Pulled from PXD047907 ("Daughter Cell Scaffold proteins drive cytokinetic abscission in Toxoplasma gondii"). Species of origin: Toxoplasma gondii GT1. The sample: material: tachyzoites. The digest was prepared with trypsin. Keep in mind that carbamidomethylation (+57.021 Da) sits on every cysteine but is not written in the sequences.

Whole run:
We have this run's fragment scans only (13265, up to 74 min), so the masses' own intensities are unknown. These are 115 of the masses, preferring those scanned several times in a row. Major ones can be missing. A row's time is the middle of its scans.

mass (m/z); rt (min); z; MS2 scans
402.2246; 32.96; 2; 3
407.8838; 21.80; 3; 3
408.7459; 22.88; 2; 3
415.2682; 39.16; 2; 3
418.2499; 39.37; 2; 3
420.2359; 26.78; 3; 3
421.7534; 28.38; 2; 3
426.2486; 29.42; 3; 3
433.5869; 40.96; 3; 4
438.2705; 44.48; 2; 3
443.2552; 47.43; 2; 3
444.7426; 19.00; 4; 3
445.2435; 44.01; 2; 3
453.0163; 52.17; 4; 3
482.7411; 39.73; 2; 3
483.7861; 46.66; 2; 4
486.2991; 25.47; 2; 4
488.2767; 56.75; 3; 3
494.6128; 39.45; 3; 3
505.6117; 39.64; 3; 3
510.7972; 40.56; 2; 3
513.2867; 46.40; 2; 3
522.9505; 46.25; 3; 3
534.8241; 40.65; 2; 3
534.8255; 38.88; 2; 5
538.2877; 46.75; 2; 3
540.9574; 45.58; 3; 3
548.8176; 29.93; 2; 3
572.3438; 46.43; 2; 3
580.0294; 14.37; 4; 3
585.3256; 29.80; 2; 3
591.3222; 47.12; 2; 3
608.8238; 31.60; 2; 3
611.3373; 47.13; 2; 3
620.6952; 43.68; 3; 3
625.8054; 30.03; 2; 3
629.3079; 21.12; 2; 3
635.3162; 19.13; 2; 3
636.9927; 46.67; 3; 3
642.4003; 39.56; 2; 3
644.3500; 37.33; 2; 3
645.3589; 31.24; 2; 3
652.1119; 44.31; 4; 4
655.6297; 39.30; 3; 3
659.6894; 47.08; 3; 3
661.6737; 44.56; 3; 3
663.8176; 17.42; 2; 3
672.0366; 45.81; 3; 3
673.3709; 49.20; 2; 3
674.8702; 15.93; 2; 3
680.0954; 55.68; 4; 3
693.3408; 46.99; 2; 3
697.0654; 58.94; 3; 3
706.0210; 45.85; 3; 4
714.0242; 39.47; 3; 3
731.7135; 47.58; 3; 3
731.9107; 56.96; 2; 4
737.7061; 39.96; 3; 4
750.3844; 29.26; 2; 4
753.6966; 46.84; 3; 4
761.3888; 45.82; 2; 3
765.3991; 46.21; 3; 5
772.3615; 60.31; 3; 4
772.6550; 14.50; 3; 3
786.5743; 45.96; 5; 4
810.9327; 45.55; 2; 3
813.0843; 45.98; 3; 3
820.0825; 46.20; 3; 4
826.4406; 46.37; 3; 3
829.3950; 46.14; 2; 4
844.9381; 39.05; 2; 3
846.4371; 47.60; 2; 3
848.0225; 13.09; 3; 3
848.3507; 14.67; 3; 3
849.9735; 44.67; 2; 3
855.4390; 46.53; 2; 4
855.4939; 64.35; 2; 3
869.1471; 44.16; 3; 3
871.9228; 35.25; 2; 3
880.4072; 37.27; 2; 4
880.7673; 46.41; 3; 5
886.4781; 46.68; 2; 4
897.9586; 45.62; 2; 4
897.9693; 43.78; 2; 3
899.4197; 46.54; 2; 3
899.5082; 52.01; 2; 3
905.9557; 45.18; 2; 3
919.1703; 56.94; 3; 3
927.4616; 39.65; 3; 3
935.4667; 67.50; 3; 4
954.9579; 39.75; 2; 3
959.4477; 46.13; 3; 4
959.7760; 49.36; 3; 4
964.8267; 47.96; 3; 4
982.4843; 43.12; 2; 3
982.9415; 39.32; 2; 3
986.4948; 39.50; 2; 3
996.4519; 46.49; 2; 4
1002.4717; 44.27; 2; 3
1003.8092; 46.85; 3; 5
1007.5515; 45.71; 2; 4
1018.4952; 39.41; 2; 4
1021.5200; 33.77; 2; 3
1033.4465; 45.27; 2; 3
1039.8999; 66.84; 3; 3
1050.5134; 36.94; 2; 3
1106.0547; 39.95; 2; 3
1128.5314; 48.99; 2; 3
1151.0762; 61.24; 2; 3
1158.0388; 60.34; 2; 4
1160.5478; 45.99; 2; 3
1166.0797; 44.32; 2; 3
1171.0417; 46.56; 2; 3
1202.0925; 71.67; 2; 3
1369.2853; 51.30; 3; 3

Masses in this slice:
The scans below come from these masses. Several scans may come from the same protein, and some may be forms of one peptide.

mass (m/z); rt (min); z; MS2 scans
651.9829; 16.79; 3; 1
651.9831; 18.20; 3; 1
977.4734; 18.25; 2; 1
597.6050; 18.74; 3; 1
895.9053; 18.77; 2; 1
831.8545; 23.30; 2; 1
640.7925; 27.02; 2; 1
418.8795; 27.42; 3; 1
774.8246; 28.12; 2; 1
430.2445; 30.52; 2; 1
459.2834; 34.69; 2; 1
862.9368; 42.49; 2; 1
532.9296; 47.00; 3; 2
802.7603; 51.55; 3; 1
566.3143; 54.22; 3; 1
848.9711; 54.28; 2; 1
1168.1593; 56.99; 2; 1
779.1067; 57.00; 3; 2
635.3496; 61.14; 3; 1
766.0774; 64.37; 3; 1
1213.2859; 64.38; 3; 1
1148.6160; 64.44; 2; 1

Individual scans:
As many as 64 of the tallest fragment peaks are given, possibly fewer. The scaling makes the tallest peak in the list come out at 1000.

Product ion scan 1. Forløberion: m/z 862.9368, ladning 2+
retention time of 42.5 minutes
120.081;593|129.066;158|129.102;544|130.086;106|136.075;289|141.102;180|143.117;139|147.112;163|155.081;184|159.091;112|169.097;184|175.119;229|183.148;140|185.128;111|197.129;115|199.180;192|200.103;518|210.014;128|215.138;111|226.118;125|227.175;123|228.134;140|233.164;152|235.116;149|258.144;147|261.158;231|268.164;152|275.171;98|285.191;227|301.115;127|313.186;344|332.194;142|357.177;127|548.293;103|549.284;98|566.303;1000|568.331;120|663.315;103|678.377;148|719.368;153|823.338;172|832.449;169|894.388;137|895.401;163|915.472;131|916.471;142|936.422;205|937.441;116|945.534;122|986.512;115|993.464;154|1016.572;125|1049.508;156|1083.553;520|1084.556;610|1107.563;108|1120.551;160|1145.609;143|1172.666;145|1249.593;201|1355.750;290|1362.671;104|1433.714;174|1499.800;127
Identified fragments: y1 147.11, y2 275.17, y5 663.32, y6 823.34, y7 936.42, y8 1049.51, y9 1120.55, y10 1249.59, y11 1362.67, y12 1433.71, y1-H2O 129.10, y1-NH3 130.09, y2-NH3 258.14, imm(Y) 136.08
Candidates:
1. KYAIEALLCCVEQK (99%)
Protein: HEAT repeat-containing protein (TGGT1_229180, S7V226)

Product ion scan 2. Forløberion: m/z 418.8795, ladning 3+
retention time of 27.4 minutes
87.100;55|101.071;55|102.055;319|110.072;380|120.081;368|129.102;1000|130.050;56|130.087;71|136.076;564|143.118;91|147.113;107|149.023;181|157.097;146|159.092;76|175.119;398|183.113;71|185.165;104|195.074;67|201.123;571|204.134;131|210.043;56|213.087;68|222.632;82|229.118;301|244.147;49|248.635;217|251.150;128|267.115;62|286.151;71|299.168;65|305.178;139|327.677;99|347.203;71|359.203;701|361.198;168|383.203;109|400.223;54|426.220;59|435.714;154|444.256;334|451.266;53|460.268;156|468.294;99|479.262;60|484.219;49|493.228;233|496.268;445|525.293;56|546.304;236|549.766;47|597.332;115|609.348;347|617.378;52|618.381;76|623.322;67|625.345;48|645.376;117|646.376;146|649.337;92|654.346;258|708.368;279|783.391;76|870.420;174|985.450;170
Identified fragments: y1 175.12, y2 361.20, y3 460.27, y4²⁺ 299.17, y5 654.35, y5²⁺ 327.68, y6 783.39, y7 870.42, y7²⁺ 435.71, y8 985.45, y8²⁺ 493.23, y9²⁺ 549.77, b2 157.10, y8-H2O²⁺ 484.22, a2 129.10, imm(E) 102.06, imm(H) 110.07, imm(W) 159.09
Candidates:
1. GVIDSEGHVWR (99%)
Protein: HEAT repeat-containing protein (TGGT1_229180, S7V226)
Probably mixed in: RFIEVYPATR, 3+, precursor 417.90. Ions: y3 347.20, y4 444.26, b4 546.30, b5 645.38

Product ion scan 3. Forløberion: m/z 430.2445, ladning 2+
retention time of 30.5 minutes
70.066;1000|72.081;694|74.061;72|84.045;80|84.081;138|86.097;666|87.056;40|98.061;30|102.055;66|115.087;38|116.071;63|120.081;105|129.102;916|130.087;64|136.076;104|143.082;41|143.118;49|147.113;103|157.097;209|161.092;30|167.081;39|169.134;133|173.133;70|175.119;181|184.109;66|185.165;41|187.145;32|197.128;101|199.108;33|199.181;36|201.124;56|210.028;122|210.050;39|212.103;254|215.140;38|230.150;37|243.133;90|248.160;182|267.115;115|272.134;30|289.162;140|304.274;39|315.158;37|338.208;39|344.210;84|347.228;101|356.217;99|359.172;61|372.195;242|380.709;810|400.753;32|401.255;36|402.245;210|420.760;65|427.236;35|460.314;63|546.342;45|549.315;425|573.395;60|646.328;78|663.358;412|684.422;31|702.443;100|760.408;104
Identified fragments: y1 175.12, y2 289.16, y3 402.25, y4 549.32, y5 663.36, y6 760.41, y6²⁺ 380.71, b2 197.13, y2-NH3 272.13, y5-NH3 646.33, y6-NH3²⁺ 372.20, a2 169.13, internal PN-CO 184.11, internal PN 212.10, internal PNF 359.17, imm(P) 70.07, imm(V) 72.08, imm(L/I) 86.10, imm(N) 87.06, imm(F) 120.08
Candidates:
1. VPNFLNR (99%)
Protein: HEAT repeat-containing protein (TGGT1_229180, S7V226)
Probably mixed in: GVELLVTK, 2+, precursor 429.77. Ions: y1 147.11, b2 157.10, y2 248.16, y3 347.23, y4 460.31, y5 573.40, y6 702.44

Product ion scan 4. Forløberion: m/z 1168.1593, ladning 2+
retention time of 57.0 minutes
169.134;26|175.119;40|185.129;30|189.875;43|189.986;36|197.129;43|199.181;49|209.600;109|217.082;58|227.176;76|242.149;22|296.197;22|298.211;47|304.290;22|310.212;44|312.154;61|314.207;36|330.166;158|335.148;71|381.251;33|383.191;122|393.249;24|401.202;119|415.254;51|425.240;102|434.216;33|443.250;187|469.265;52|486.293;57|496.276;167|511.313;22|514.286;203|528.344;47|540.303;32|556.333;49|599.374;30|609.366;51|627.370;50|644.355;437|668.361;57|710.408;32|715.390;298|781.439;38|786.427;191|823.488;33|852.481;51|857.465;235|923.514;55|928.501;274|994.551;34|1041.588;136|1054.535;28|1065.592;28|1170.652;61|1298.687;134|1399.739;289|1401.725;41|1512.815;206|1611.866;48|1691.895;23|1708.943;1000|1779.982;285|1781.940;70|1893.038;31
Identified fragments: y1 175.12, y2 335.15, y3 434.22, y5 644.36, y6 715.39, y7 786.43, y8 857.47, y9 928.50, y10 1041.59, y12 1298.69, y13 1399.74, y14 1512.82, y16 1708.94, y17 1779.98, y18 1893.04, b2 227.18, b3 314.21, b4 443.25, b5 556.33, b6 627.37, b8 823.49, y16-NH3 1691.90, b3-H2O 296.20, b4-H2O 425.24, b6-H2O 609.37, a2 199.18, a4 415.25, a6 599.37, internal PV-CO 169.13, internal IA 185.13, internal PV 197.13, internal SE 217.08, internal QL 242.15, internal PVL 310.21, internal LSE-H2O 312.15, internal LSE 330.17, internal IAPV 381.25, internal SEIA 401.20, internal PVLTE 540.30, internal PVLTEQ 668.36
Candidates:
1. ILSEIAPVLTEQLAAAAPLVCR (99%)
Protein: HEAT repeat-containing protein (TGGT1_229180, S7V226)

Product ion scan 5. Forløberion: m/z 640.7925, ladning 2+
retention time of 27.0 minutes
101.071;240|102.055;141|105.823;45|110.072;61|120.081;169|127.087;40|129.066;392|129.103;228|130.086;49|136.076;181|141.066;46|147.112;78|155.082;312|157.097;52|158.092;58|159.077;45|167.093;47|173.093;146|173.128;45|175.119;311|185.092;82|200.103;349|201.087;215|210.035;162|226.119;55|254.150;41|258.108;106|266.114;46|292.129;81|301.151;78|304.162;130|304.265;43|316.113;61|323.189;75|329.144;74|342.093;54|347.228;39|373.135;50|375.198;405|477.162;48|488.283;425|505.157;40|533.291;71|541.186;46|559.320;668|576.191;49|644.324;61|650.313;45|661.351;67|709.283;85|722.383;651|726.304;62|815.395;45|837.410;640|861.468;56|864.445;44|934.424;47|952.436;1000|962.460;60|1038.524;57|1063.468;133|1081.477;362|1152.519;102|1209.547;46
Identified fragments: y1 175.12, y2 304.16, y3 375.20, y4 488.28, y5 559.32, y6 722.38, y7 837.41, y8 952.44, y9 1081.48, y10 1152.52, y11 1209.55, b2 129.07, b3 200.10, b4 329.14, y1-NH3 158.09, y8-H2O 934.42, y9-H2O 1063.47, b6-H2O 541.19, a2 101.07, a4 301.15, internal AE-CO 173.09, internal AE 201.09, internal GAE 258.11, internal AED 316.11, internal GAED 373.14, imm(E) 102.06, imm(Y) 136.08
Candidates:
1. AGAEDDYALAER (99%)
Protein: HEAT repeat-containing protein (TGGT1_229180, S7V226)

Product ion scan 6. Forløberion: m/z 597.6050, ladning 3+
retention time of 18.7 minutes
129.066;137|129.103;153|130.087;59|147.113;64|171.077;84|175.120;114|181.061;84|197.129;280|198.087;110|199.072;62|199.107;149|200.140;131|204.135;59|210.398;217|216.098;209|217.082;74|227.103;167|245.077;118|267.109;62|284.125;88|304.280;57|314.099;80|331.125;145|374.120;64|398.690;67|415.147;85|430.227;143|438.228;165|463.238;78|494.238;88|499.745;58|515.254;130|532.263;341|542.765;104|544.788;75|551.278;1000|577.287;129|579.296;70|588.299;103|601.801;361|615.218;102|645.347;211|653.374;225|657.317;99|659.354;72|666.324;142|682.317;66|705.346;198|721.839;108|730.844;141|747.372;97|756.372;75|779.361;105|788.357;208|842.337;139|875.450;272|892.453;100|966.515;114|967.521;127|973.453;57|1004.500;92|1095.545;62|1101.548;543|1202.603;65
Identified fragments: y1 147.11, y4 577.29, y5 705.35, y7 875.45, y7²⁺ 438.23, y8 1004.50, y9 1101.55, y9²⁺ 551.28, y10 1202.60, y10²⁺ 601.80, y11²⁺ 666.32, y12²⁺ 730.84, y13²⁺ 788.36, b2 216.10, b3 331.13, y1-H2O 129.10, y1-NH3 130.09, y8-NH3²⁺ 494.24, y9-NH3²⁺ 542.77, y11-H2O²⁺ 657.32, y12-H2O²⁺ 721.84, b2-H2O 198.09, b2-NH3 199.07, b3-NH3 314.10, internal TP 199.11, internal DE-CO 217.08, internal PE 227.10, internal DE 245.08, internal PEG 284.13, internal DEE 374.12
Candidates:
1. TNDEETPEGLQNCRK (99%)
Protein: HEAT repeat-containing protein (TGGT1_229180, S7V226)

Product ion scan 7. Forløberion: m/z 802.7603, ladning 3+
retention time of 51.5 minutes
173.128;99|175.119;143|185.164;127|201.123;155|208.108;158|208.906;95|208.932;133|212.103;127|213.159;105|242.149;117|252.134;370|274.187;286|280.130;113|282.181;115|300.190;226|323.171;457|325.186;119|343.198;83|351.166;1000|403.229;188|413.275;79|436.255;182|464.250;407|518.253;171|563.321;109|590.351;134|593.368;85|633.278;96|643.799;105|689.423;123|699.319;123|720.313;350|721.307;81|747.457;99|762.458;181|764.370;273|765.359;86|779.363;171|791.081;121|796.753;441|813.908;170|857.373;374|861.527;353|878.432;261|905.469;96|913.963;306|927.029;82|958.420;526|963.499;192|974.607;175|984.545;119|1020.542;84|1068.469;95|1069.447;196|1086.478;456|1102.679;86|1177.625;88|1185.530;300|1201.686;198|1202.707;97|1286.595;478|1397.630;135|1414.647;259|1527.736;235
Identified fragments: y1 175.12, y2 274.19, y3 403.23, y4 518.25, y5 633.28, y6 720.31, y7 857.37, y8 958.42, y9 1086.48, y11 1286.60, y11²⁺ 643.80, y12 1414.65, y13 1527.74, y13²⁺ 764.37, y14²⁺ 813.91, y16²⁺ 913.96, y17²⁺ 963.50, y9-H2O 1068.47, y9-NH3 1069.45, y12-NH3 1397.63, y12-NH3²⁺ 699.32, b2-H2O 208.11, b3-NH3 280.13, b4-NH3 351.17, b5-NH3 464.25, b6-NH3 563.32, b10-H2O 974.61, prec-H2O³⁺ 796.75, internal SL-CO 173.13, internal LV-CO 185.16, internal SL 201.12, internal LV 213.16, internal LQ 242.15, internal LVS-H2O 282.18, internal LVS 300.19, internal LQT-H2O 325.19, internal LQT 343.20, internal LVSL 413.28
Candidates:
1. QPAALVSLVLQTVQTHSDDEVR (99%)
Protein: HEAT repeat-containing protein (TGGT1_229180, S7V226)

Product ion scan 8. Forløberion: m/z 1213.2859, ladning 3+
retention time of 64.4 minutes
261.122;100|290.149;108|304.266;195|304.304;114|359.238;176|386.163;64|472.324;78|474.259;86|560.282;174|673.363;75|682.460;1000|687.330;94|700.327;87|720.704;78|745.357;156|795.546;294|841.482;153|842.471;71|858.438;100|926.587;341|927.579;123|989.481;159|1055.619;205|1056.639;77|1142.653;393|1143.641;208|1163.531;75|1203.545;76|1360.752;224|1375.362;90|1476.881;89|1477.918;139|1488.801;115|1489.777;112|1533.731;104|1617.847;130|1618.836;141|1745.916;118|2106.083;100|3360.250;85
Identified fragments: y3 359.24, y4 472.32, y6 682.46, y7 795.55, y8 926.59, y9 1055.62, y10 1142.65, y12 1360.75, y13 1488.80, y14 1617.85, y15 1745.92, b3 290.15, b6 560.28, b7 673.36, b9 858.44, b10 989.48, b15 1533.73, internal PY 261.12, internal QEQ 386.16
Candidates:
1. FAAAQAIGQMSLDQTPYVQEQFASEMLPLLIAR (99%)
Protein: HEAT repeat-containing protein (TGGT1_229180, S7V226)

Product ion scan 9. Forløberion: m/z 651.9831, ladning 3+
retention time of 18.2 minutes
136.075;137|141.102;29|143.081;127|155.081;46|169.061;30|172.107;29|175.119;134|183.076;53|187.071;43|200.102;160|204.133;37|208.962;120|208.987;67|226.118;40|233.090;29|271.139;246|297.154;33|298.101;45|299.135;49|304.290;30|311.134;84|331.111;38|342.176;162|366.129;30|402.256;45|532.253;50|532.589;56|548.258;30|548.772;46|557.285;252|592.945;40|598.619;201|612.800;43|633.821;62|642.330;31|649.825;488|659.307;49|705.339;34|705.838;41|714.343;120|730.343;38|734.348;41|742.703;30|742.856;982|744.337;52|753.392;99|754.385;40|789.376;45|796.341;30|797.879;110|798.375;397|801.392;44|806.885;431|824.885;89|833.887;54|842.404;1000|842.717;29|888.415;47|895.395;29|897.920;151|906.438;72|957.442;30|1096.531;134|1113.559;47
Identified fragments: y1 175.12, y3 402.26, y6 789.38, y9 1113.56, y9²⁺ 557.29, y11²⁺ 649.83, y12²⁺ 714.34, y13²⁺ 742.86, y14²⁺ 806.89, y15²⁺ 842.40, y16²⁺ 906.44, b2 143.08, b3 271.14, b4 342.18, y5-H2O 642.33, y9-NH3 1096.53, y9-NH3²⁺ 548.77, y10-NH3²⁺ 612.80, y12-H2O²⁺ 705.34, y12-NH3²⁺ 705.84, y13-NH3²⁺ 734.35, y14-H2O²⁺ 797.88, y14-NH3²⁺ 798.38, y15-NH3²⁺ 833.89, y16-NH3²⁺ 897.92, internal GE-H2O 169.06, internal AQ-CO 172.11, internal GE 187.07, internal AQ 200.10, internal QP 226.12
Candidates:
1. AAQAQGEGQPQVEEEARR (99%)
Protein: HEAT repeat-containing protein (TGGT1_229180, S7V226)

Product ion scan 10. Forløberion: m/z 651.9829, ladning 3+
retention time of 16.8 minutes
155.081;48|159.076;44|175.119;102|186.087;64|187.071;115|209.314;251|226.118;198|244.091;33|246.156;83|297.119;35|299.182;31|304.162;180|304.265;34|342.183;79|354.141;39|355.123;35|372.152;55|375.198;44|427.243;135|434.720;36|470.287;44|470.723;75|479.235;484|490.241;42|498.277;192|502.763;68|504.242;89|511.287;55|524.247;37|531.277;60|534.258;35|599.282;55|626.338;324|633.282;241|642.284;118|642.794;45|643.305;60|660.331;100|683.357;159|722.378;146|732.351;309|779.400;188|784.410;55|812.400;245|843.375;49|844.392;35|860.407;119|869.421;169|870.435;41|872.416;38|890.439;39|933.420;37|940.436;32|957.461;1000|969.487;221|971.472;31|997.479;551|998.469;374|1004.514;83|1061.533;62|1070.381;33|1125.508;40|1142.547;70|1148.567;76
Identified fragments: y1 175.12, y2 246.16, y3 375.20, y4 504.24, y5 633.28, y6 732.35, y7 860.41, y8 957.46, y8²⁺ 479.24, y10 1142.55, b3 299.18, b4 427.24, b5 498.28, b6 626.34, b7 683.36, b7²⁺ 342.18, b8 812.40, b9 869.42, b10 997.48, y7-NH3 843.38, y8-NH3 940.44, y8-NH3²⁺ 470.72, y9-H2O²⁺ 534.26, y10-NH3 1125.51, b10-H2O²⁺ 490.24, a8 784.41, a10 969.49, internal GE-CO 159.08, internal QG 186.09, internal GE 187.07, internal QP 226.12, internal GEG 244.09, internal QGEG 372.15
Candidates:
1. RAAQAQGEGQPQVEEEAR (99%)
Protein: HEAT repeat-containing protein (TGGT1_229180, S7V226)

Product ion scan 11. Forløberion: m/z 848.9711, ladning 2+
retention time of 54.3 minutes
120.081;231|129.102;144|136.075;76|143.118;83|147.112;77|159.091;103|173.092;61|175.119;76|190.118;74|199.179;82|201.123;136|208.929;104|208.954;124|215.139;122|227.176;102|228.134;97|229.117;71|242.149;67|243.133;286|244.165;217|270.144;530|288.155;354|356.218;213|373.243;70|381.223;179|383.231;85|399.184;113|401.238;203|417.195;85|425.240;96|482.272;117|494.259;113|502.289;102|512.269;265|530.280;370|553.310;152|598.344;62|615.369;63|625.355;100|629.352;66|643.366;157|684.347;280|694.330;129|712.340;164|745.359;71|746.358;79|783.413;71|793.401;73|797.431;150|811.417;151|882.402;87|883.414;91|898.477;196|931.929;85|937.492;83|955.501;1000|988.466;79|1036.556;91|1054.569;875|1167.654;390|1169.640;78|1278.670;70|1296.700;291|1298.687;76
Identified fragments: y1 147.11, y2 244.17, y3 381.22, y4 482.27, y5 553.31, y6 684.35, y7 797.43, y8 898.48, y9 955.50, y10 1054.57, y11 1167.65, y12 1296.70, b3 288.16, b4 401.24, b5 530.28, b6 643.37, y1-H2O 129.10, y9-H2O 937.49, y10-H2O 1036.56, b3-H2O 270.14, b4-H2O 383.23, b5-H2O 512.27, b6-H2O 625.36, a4 373.24, a5 502.29, a6 615.37, internal AT 173.09, internal LL-CO 199.18, internal SL 201.12, internal TL 215.14, internal LL 227.18, internal LE 243.13, internal LLE 356.22
Candidates:
1. SSLLEIVGTLMATHPK (99%)
Protein: HEAT repeat-containing protein (TGGT1_229180, S7V226)

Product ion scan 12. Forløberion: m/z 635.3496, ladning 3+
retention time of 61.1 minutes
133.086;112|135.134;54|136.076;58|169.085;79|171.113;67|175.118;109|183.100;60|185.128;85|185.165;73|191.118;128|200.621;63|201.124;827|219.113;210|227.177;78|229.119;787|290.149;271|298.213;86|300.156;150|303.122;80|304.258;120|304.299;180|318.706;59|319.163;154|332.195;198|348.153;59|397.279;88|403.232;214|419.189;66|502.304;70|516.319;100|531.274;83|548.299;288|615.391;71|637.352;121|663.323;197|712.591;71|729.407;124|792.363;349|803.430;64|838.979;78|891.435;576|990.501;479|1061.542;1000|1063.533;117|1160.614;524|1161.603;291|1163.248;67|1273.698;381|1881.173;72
Identified fragments: y1 175.12, y4 548.30, y5 663.32, y6 792.36, y7 891.44, y8 990.50, y9 1061.54, y9²⁺ 531.27, y10 1160.61, y11 1273.70, y11²⁺ 637.35, y13²⁺ 729.41, b2 229.12, b3 300.16, y3-NH3²⁺ 200.62, a2 201.12, internal VA 171.11, internal AL 185.13, internal AF-CO 191.12, internal AF 219.11, internal LL 227.18, internal AFA 290.15, internal ALL 298.21, internal FAL 332.20, internal EAF 348.15, internal ALLV 397.28, internal AFAL 403.23, internal EAFA 419.19
Candidates:
1. VEAFALLVAVVEDMNKR (99%)
Protein: HEAT repeat-containing protein (TGGT1_229180, S7V226)

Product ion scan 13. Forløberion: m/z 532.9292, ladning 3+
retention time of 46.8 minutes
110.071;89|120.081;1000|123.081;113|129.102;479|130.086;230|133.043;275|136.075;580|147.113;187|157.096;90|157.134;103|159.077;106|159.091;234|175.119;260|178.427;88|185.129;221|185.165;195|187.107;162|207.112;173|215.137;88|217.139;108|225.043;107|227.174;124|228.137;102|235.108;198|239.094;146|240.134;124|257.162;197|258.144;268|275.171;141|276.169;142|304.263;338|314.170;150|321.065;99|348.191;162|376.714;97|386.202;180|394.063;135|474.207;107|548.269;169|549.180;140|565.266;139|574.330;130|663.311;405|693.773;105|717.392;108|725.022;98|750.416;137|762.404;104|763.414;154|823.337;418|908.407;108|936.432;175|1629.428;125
Compared with scan 1, the neutral mass is about 128.09 Da lighter. The peaks in common include scan 1's y1, y2, y5, y6 and y7.
Identified fragments: y1 147.11, y2 275.17, y5 663.31, y6 823.34, y7 936.43, b2 235.11, b3 348.19, b5 548.27, y1-H2O 129.10, y1-NH3 130.09, y2-H2O 257.16, y2-NH3 258.14, y3-H2O 386.20, a2 207.11, internal AIE 314.17, internal CCVE 549.18, imm(C(cam)) 133.04, imm(Y) 136.08
Candidates:
1. YAIEALLCCVEQK (99%)
Protein: HEAT repeat-containing protein (TGGT1_229180, S7V226)

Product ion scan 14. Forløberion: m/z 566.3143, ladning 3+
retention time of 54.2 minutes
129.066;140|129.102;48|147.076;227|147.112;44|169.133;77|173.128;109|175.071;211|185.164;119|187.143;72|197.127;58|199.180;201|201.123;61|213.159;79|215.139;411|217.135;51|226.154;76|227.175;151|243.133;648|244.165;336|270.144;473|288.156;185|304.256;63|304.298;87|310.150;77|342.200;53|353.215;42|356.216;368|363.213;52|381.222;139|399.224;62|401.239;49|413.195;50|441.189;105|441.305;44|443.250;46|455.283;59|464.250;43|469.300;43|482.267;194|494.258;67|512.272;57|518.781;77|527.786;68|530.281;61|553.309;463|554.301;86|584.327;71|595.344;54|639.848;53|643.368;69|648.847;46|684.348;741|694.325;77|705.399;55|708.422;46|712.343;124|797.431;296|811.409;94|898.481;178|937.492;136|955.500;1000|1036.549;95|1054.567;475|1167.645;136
Same neutral mass as scan 11, in a different charge state and at about the same time. The peaks in common include scan 11's y4, y5, y6, y7, y8, y9, y10 and y11.
Identified fragments: y1 147.11, y2 244.17, y3 381.22, y4 482.27, y5 553.31, y6 684.35, y7 797.43, y7²⁺ 399.22, y8 898.48, y9 955.50, y10 1054.57, y10²⁺ 527.79, y11 1167.65, y11²⁺ 584.33, y12²⁺ 648.85, y13²⁺ 705.40, b2 175.07, b3 288.16, b4 401.24, b5 530.28, b6 643.37, y1-H2O 129.10, y2-H2O 226.15, y3-H2O 363.21, y9-H2O 937.49, y10-H2O 1036.55, y10-H2O²⁺ 518.78, y12-H2O²⁺ 639.85, b3-H2O 270.14, b5-H2O 512.27, a2 147.08, internal SL-CO 173.13, internal IV-CO 185.16, internal TL-CO 187.14, internal TL-H2O 197.13, internal LL-CO 199.18, internal SL 201.12, internal IV 213.16, internal TL 215.14, internal LL 227.18, internal LE 243.13, internal ATH 310.15, internal EIV 342.20, internal LLE 356.22, internal MATH 441.19, internal SLLE 443.25, internal LEIV 455.28, internal LLEI 469.30
Candidates:
1. SSLLEIVGTLMATHPK (99%)
Protein: HEAT repeat-containing protein (TGGT1_229180, S7V226)

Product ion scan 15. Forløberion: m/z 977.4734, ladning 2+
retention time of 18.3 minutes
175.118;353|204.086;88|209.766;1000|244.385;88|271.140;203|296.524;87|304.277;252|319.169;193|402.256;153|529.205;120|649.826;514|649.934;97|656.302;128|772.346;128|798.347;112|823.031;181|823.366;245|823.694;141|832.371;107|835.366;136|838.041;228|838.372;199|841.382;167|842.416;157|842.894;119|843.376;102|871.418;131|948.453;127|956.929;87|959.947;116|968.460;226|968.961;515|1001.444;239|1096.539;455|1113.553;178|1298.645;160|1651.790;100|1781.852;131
The same neutral mass as scan 9, at another charge and at about the same time. Recurring here: that scan's b3, y1, y3, y9, y11²⁺ and y15²⁺.
Identified fragments: y1 175.12, y3 402.26, y9 1113.55, y11 1298.65, y11²⁺ 649.83, y15²⁺ 842.42, b3 271.14, b7 656.30, b9 841.38, y6-NH3 772.35, y7-NH3 871.42, y9-NH3 1096.54, b9-H2O 823.37, prec-H2O²⁺ 968.46, prec-NH3²⁺ 968.96
Candidates:
1. AAQAQGEGQPQVEEEARR (90%)
Protein: HEAT repeat-containing protein (TGGT1_229180, S7V226)

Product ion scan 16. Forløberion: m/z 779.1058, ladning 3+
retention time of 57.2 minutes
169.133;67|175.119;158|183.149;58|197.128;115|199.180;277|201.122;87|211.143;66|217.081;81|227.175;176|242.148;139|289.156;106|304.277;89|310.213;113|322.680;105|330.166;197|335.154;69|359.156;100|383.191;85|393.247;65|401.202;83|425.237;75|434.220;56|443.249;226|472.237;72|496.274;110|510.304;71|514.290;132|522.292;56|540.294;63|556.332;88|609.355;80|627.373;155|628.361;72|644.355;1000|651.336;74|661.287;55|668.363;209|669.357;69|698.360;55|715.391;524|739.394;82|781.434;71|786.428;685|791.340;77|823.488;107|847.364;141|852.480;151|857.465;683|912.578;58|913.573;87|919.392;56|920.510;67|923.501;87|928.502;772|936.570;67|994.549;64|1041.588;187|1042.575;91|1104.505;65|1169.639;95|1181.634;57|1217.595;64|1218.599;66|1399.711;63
Same neutral mass as scan 4, in a different charge state and at about the same time. The peaks in common include scan 4's y2, y3, y5, y6, y7, y8, y9 and y10.
Identified fragments: y1 175.12, y2 335.15, y3 434.22, y5 644.36, y5²⁺ 322.68, y6 715.39, y7 786.43, y8 857.47, y9 928.50, y10 1041.59, y11 1169.64, b2 227.18, b4 443.25, b5 556.33, b6 627.37, b8 823.49, b9 936.57, y6-NH3 698.36, b4-H2O 425.24, b6-H2O 609.36, a2 199.18, internal PV-CO 169.13, internal PL-CO 183.15, internal PV 197.13, internal LS 201.12, internal PL 211.14, internal SE 217.08, internal QL 242.15, internal PVL 310.21, internal LSE 330.17, internal TEQ 359.16, internal SEIA 401.20, internal LTEQ 472.24, internal PVLTEQ 668.36
Candidates:
1. ILSEIAPVLTEQLAAAAPLVCR (99%)
Protein: HEAT repeat-containing protein (TGGT1_229180, S7V226)

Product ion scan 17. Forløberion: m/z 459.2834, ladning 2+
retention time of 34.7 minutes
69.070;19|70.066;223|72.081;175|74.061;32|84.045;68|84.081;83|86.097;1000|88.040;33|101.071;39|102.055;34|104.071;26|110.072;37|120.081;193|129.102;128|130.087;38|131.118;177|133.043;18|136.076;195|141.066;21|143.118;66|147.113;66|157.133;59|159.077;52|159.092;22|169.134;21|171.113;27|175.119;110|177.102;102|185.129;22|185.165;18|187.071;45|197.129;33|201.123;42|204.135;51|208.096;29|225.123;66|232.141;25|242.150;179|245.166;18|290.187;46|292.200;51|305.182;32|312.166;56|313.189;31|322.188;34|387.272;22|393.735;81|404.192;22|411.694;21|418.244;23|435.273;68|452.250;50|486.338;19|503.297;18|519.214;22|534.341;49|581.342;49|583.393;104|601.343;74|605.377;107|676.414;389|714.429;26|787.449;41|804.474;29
Identified fragments: y1 175.12, y2 322.19, y3 435.27, y4 534.34, y5 605.38, y6 676.41, y7 804.47, b2 242.15, b3 313.19, y3-NH3 418.24, y7-NH3 787.45, b2-NH3 225.12, internal AV-CO 143.12, internal AV 171.11, imm(V) 72.08, imm(Q-NH3) 84.05, imm(L/I) 86.10, imm(Q) 101.07, imm(F) 120.08
Candidates:
1. LQAAVLFR (99%)
Protein: HEAT repeat-containing protein (TGGT1_229180, S7V226)

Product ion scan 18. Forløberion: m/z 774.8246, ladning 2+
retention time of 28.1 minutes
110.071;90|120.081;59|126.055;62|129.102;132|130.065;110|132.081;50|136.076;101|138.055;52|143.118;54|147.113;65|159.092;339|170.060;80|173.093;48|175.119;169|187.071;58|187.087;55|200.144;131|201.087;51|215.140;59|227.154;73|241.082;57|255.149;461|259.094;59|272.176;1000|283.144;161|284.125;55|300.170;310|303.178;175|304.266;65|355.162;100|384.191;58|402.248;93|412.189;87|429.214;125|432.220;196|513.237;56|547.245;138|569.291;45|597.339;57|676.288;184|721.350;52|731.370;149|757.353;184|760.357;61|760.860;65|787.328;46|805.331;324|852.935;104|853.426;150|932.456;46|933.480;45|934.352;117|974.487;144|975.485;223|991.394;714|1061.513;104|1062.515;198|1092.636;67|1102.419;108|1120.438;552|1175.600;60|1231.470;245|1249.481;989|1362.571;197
Identified fragments: y1 175.12, y2 303.18, y3 432.22, y4 547.25, y5 676.29, y6 805.33, y8 991.39, y9 1120.44, y10 1249.48, y11 1362.57, b2 300.17, b3 429.21, y6-H2O 787.33, y9-H2O 1102.42, y10-H2O 1231.47, a2 272.18, internal EG 187.07, internal EE-H2O 241.08, internal EE 259.09, imm(W) 159.09
Candidates:
1. WLEEGEEEDEQR (99%)
Protein: HEAT repeat-containing protein (TGGT1_229180, S7V226)

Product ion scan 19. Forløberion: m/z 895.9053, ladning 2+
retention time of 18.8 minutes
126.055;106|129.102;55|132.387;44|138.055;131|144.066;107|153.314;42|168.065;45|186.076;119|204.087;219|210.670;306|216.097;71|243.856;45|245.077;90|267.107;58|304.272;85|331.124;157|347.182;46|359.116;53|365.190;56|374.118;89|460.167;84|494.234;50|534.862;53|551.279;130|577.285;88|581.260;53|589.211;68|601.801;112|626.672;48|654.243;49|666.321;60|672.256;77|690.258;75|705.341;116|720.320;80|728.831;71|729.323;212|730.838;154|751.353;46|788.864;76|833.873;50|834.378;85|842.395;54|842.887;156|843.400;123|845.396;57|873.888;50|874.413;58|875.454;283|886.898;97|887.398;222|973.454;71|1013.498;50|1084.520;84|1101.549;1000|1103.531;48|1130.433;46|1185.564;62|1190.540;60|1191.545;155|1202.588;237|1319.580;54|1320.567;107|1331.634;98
The same neutral mass as scan 6, at another charge and at about the same time. Shared peaks include scan 6's y5, y7, y9, y9²⁺, y10, y10²⁺, y11²⁺ and y12²⁺.
Identified fragments: y4 577.29, y5 705.34, y7 875.45, y9 1101.55, y9²⁺ 551.28, y10 1202.59, y10²⁺ 601.80, y11 1331.63, y11²⁺ 666.32, y12²⁺ 730.84, b2 216.10, b3 331.12, b4 460.17, b5 589.21, b6 690.26, y1-H2O 129.10, y8-NH3²⁺ 494.23, y9-NH3 1084.52, y10-NH3 1185.56, b6-H2O 672.26, prec-H2O²⁺ 886.90, prec-NH3²⁺ 887.40, internal DE 245.08, internal DEE 374.12
Candidates:
1. TNDEETPEGLQNCRK (99%)
Protein: HEAT repeat-containing protein (TGGT1_229180, S7V226)

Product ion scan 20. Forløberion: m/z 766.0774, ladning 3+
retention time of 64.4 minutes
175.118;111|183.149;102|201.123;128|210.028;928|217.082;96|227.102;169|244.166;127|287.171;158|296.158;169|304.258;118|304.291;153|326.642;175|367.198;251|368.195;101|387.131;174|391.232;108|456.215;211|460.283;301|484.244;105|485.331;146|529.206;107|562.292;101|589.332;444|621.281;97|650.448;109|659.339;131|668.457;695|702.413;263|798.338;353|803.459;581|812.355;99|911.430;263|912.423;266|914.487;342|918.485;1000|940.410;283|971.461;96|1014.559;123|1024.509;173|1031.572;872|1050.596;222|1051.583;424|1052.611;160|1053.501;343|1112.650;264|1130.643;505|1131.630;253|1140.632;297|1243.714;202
Identified fragments: y1 175.12, y4 460.28, y5 589.33, y6 702.41, y7 803.46, y8 918.49, y9 1031.57, y10 1130.64, y11 1243.71, b5 529.21, b8 812.36, b9 940.41, b10 1053.50, y9-NH3 1014.56, a9 912.42, internal DT 217.08, internal PE 227.10, internal PEC 387.13
Candidates:
1. AAPECPSVQLLVIDTLEATLR (99%)
Protein: HEAT repeat-containing protein (TGGT1_229180, S7V226)

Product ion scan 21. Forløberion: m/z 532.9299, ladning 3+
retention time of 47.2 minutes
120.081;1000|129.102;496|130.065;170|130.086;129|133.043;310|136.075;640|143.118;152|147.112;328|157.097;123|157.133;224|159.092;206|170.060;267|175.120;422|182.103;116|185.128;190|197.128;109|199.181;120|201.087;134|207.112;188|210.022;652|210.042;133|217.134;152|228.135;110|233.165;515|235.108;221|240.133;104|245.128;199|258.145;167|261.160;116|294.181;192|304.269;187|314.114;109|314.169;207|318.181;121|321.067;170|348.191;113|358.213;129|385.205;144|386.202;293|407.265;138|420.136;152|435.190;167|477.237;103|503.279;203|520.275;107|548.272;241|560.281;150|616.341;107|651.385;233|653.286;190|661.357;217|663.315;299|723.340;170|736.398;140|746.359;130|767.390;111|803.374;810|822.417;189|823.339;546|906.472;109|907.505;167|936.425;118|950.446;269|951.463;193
Same precursor as scan 13 and at about the same time. Recurring here: scan 13's b2, b3, b5, y1, y5, y6 and y7.
Identified fragments: y1 147.11, y4 503.28, y5 663.32, y6 823.34, y7 936.43, b2 235.11, b3 348.19, b4 477.24, b5 548.27, b6 661.36, y1-H2O 129.10, y1-NH3 130.09, y2-NH3 258.15, y3-H2O 386.20, a2 207.11, a5 520.28, internal AIE 314.17, internal AIEA 385.21, internal CCV 420.14, imm(C(cam)) 133.04, imm(Y) 136.08
Candidates:
1. YAIEALLCCVEQK (99%)
Protein: HEAT repeat-containing protein (TGGT1_229180, S7V226)

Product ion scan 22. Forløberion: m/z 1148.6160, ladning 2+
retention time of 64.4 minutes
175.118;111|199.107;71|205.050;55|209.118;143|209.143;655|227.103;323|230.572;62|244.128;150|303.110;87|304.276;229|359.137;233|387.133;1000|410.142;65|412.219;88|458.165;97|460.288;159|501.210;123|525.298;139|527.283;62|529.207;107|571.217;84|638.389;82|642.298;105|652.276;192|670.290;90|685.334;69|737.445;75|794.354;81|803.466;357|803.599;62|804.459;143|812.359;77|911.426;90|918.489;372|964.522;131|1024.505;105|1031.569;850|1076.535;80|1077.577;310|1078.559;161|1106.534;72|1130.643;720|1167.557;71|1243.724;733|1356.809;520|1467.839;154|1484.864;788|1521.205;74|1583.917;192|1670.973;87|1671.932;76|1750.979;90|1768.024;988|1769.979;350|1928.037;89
The same neutral mass as scan 20, in a different charge state and at about the same time. Recurring here: scan 20's b8, y1, y4, y7, y8, y9, y10 and y11.
Identified fragments: y1 175.12, y4 460.29, y7 803.47, y8 918.49, y9 1031.57, y10 1130.64, y11 1243.72, y12 1356.81, y13 1484.86, y14 1583.92, y15 1670.97, y16 1768.02, y17 1928.04, y17²⁺ 964.52, y19²⁺ 1077.58, b5 529.21, b8 812.36, y13-NH3 1467.84, y16-NH3 1750.98, b8-H2O 794.35, a5 501.21, internal PE-CO 199.11, internal PE 227.10, internal PEC 387.13, internal PSVQ 412.22, internal PECPS 571.22, internal PSVQLL 638.39, internal PECPSV 670.29
Candidates:
1. AAPECPSVQLLVIDTLEATLR (99%)
Protein: HEAT repeat-containing protein (TGGT1_229180, S7V226)

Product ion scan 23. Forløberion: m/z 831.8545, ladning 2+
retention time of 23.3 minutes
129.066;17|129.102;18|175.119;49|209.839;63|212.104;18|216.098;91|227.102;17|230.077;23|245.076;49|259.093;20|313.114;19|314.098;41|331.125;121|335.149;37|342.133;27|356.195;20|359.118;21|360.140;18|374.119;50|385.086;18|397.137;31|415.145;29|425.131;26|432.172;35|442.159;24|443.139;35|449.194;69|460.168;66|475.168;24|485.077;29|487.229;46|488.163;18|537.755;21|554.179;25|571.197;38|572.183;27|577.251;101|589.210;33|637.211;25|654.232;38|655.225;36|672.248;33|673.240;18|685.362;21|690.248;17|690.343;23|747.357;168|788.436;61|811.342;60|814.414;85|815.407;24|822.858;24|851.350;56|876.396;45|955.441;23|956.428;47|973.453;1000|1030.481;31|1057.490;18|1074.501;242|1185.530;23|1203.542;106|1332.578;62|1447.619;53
Against scan 6, the neutral mass is about 128.10 Da lighter. Recurring here: that scan's b2 and b3. Moved by the same mass: scan 6's y4 to 449.19 (y3 here), y5 to 577.25 (y4 here), y7 to 747.36 (y6 here), y8 to 876.40 (y7 here), y9 to 973.45 (y8 here).
Identified fragments: y1 175.12, y2 335.15, y3 449.19, y4 577.25, y6 747.36, y7 876.40, y8 973.45, y8²⁺ 487.23, y9 1074.50, y9²⁺ 537.76, y10 1203.54, y11 1332.58, y12 1447.62, b2 216.10, b3 331.13, b4 460.17, b5 589.21, y8-H2O 955.44, y8-NH3 956.43, y10-H2O 1185.53, b3-H2O 313.11, b3-NH3 314.10, b4-H2O 442.16, b4-NH3 443.14, b5-H2O 571.20, b5-NH3 572.18, b6-H2O 672.25, a4 432.17, internal PE 227.10, internal ND 230.08, internal DE 245.08, internal EE 259.09, internal LQN 356.20, internal NDE 359.12, internal EET 360.14, internal DEE 374.12, internal DEET 475.17, internal NDEE 488.16
Candidates:
1. TNDEETPEGLQNCR (99%)
Protein: HEAT repeat-containing protein (TGGT1_229180, S7V226)

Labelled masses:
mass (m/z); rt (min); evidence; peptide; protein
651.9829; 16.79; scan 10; RAAQAQGEGQPQVEEEAR; HEAT repeat-containing protein (S7V226)
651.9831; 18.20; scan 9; AAQAQGEGQPQVEEEARR; HEAT repeat-containing protein (S7V226)
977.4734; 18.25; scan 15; AAQAQGEGQPQVEEEARR; HEAT repeat-containing protein (S7V226)
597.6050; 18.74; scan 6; TNDEETPEGLQNCRK; HEAT repeat-containing protein (S7V226)
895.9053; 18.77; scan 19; TNDEETPEGLQNCRK; HEAT repeat-containing protein (S7V226)
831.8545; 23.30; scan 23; TNDEETPEGLQNCR; HEAT repeat-containing protein (S7V226)
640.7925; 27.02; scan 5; AGAEDDYALAER; HEAT repeat-containing protein (S7V226)
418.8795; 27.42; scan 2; GVIDSEGHVWR; HEAT repeat-containing protein (S7V226)
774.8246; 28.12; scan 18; WLEEGEEEDEQR; HEAT repeat-containing protein (S7V226)
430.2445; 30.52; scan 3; VPNFLNR; HEAT repeat-containing protein (S7V226)
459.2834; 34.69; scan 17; LQAAVLFR; HEAT repeat-containing protein (S7V226)
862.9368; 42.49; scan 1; KYAIEALLCCVEQK; HEAT repeat-containing protein (S7V226)
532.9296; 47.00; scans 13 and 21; YAIEALLCCVEQK; HEAT repeat-containing protein (S7V226)
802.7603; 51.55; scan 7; QPAALVSLVLQTVQTHSDDEVR; HEAT repeat-containing protein (S7V226)
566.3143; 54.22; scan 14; SSLLEIVGTLMATHPK; HEAT repeat-containing protein (S7V226)
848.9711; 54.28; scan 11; SSLLEIVGTLMATHPK; HEAT repeat-containing protein (S7V226)
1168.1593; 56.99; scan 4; ILSEIAPVLTEQLAAAAPLVCR; HEAT repeat-containing protein (S7V226)
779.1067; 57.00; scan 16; ILSEIAPVLTEQLAAAAPLVCR; HEAT repeat-containing protein (S7V226)
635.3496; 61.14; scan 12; VEAFALLVAVVEDMNKR; HEAT repeat-containing protein (S7V226)
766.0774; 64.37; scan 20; AAPECPSVQLLVIDTLEATLR; HEAT repeat-containing protein (S7V226)
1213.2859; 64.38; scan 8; FAAAQAIGQMSLDQTPYVQEQFASEMLPLLIAR; HEAT repeat-containing protein (S7V226)
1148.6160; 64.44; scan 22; AAPECPSVQLLVIDTLEATLR; HEAT repeat-containing protein (S7V226)

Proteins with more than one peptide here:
- Scans 1, 2, 3, 4, 5, 6, 7, 8, 9, 10, 11, 12, 13, 14, 15, 16, 17, 18, 19, 20, 21, 22 and 23: 17 peptides of HEAT repeat-containing protein (TGGT1_229180, S7V226). These scans cover residues 35-64, 69-79, 151-172, 188-204, 217-249, 338-365, 372-378, 398-409, 505-537, 850-868 and 978-993 of its 1238 residues.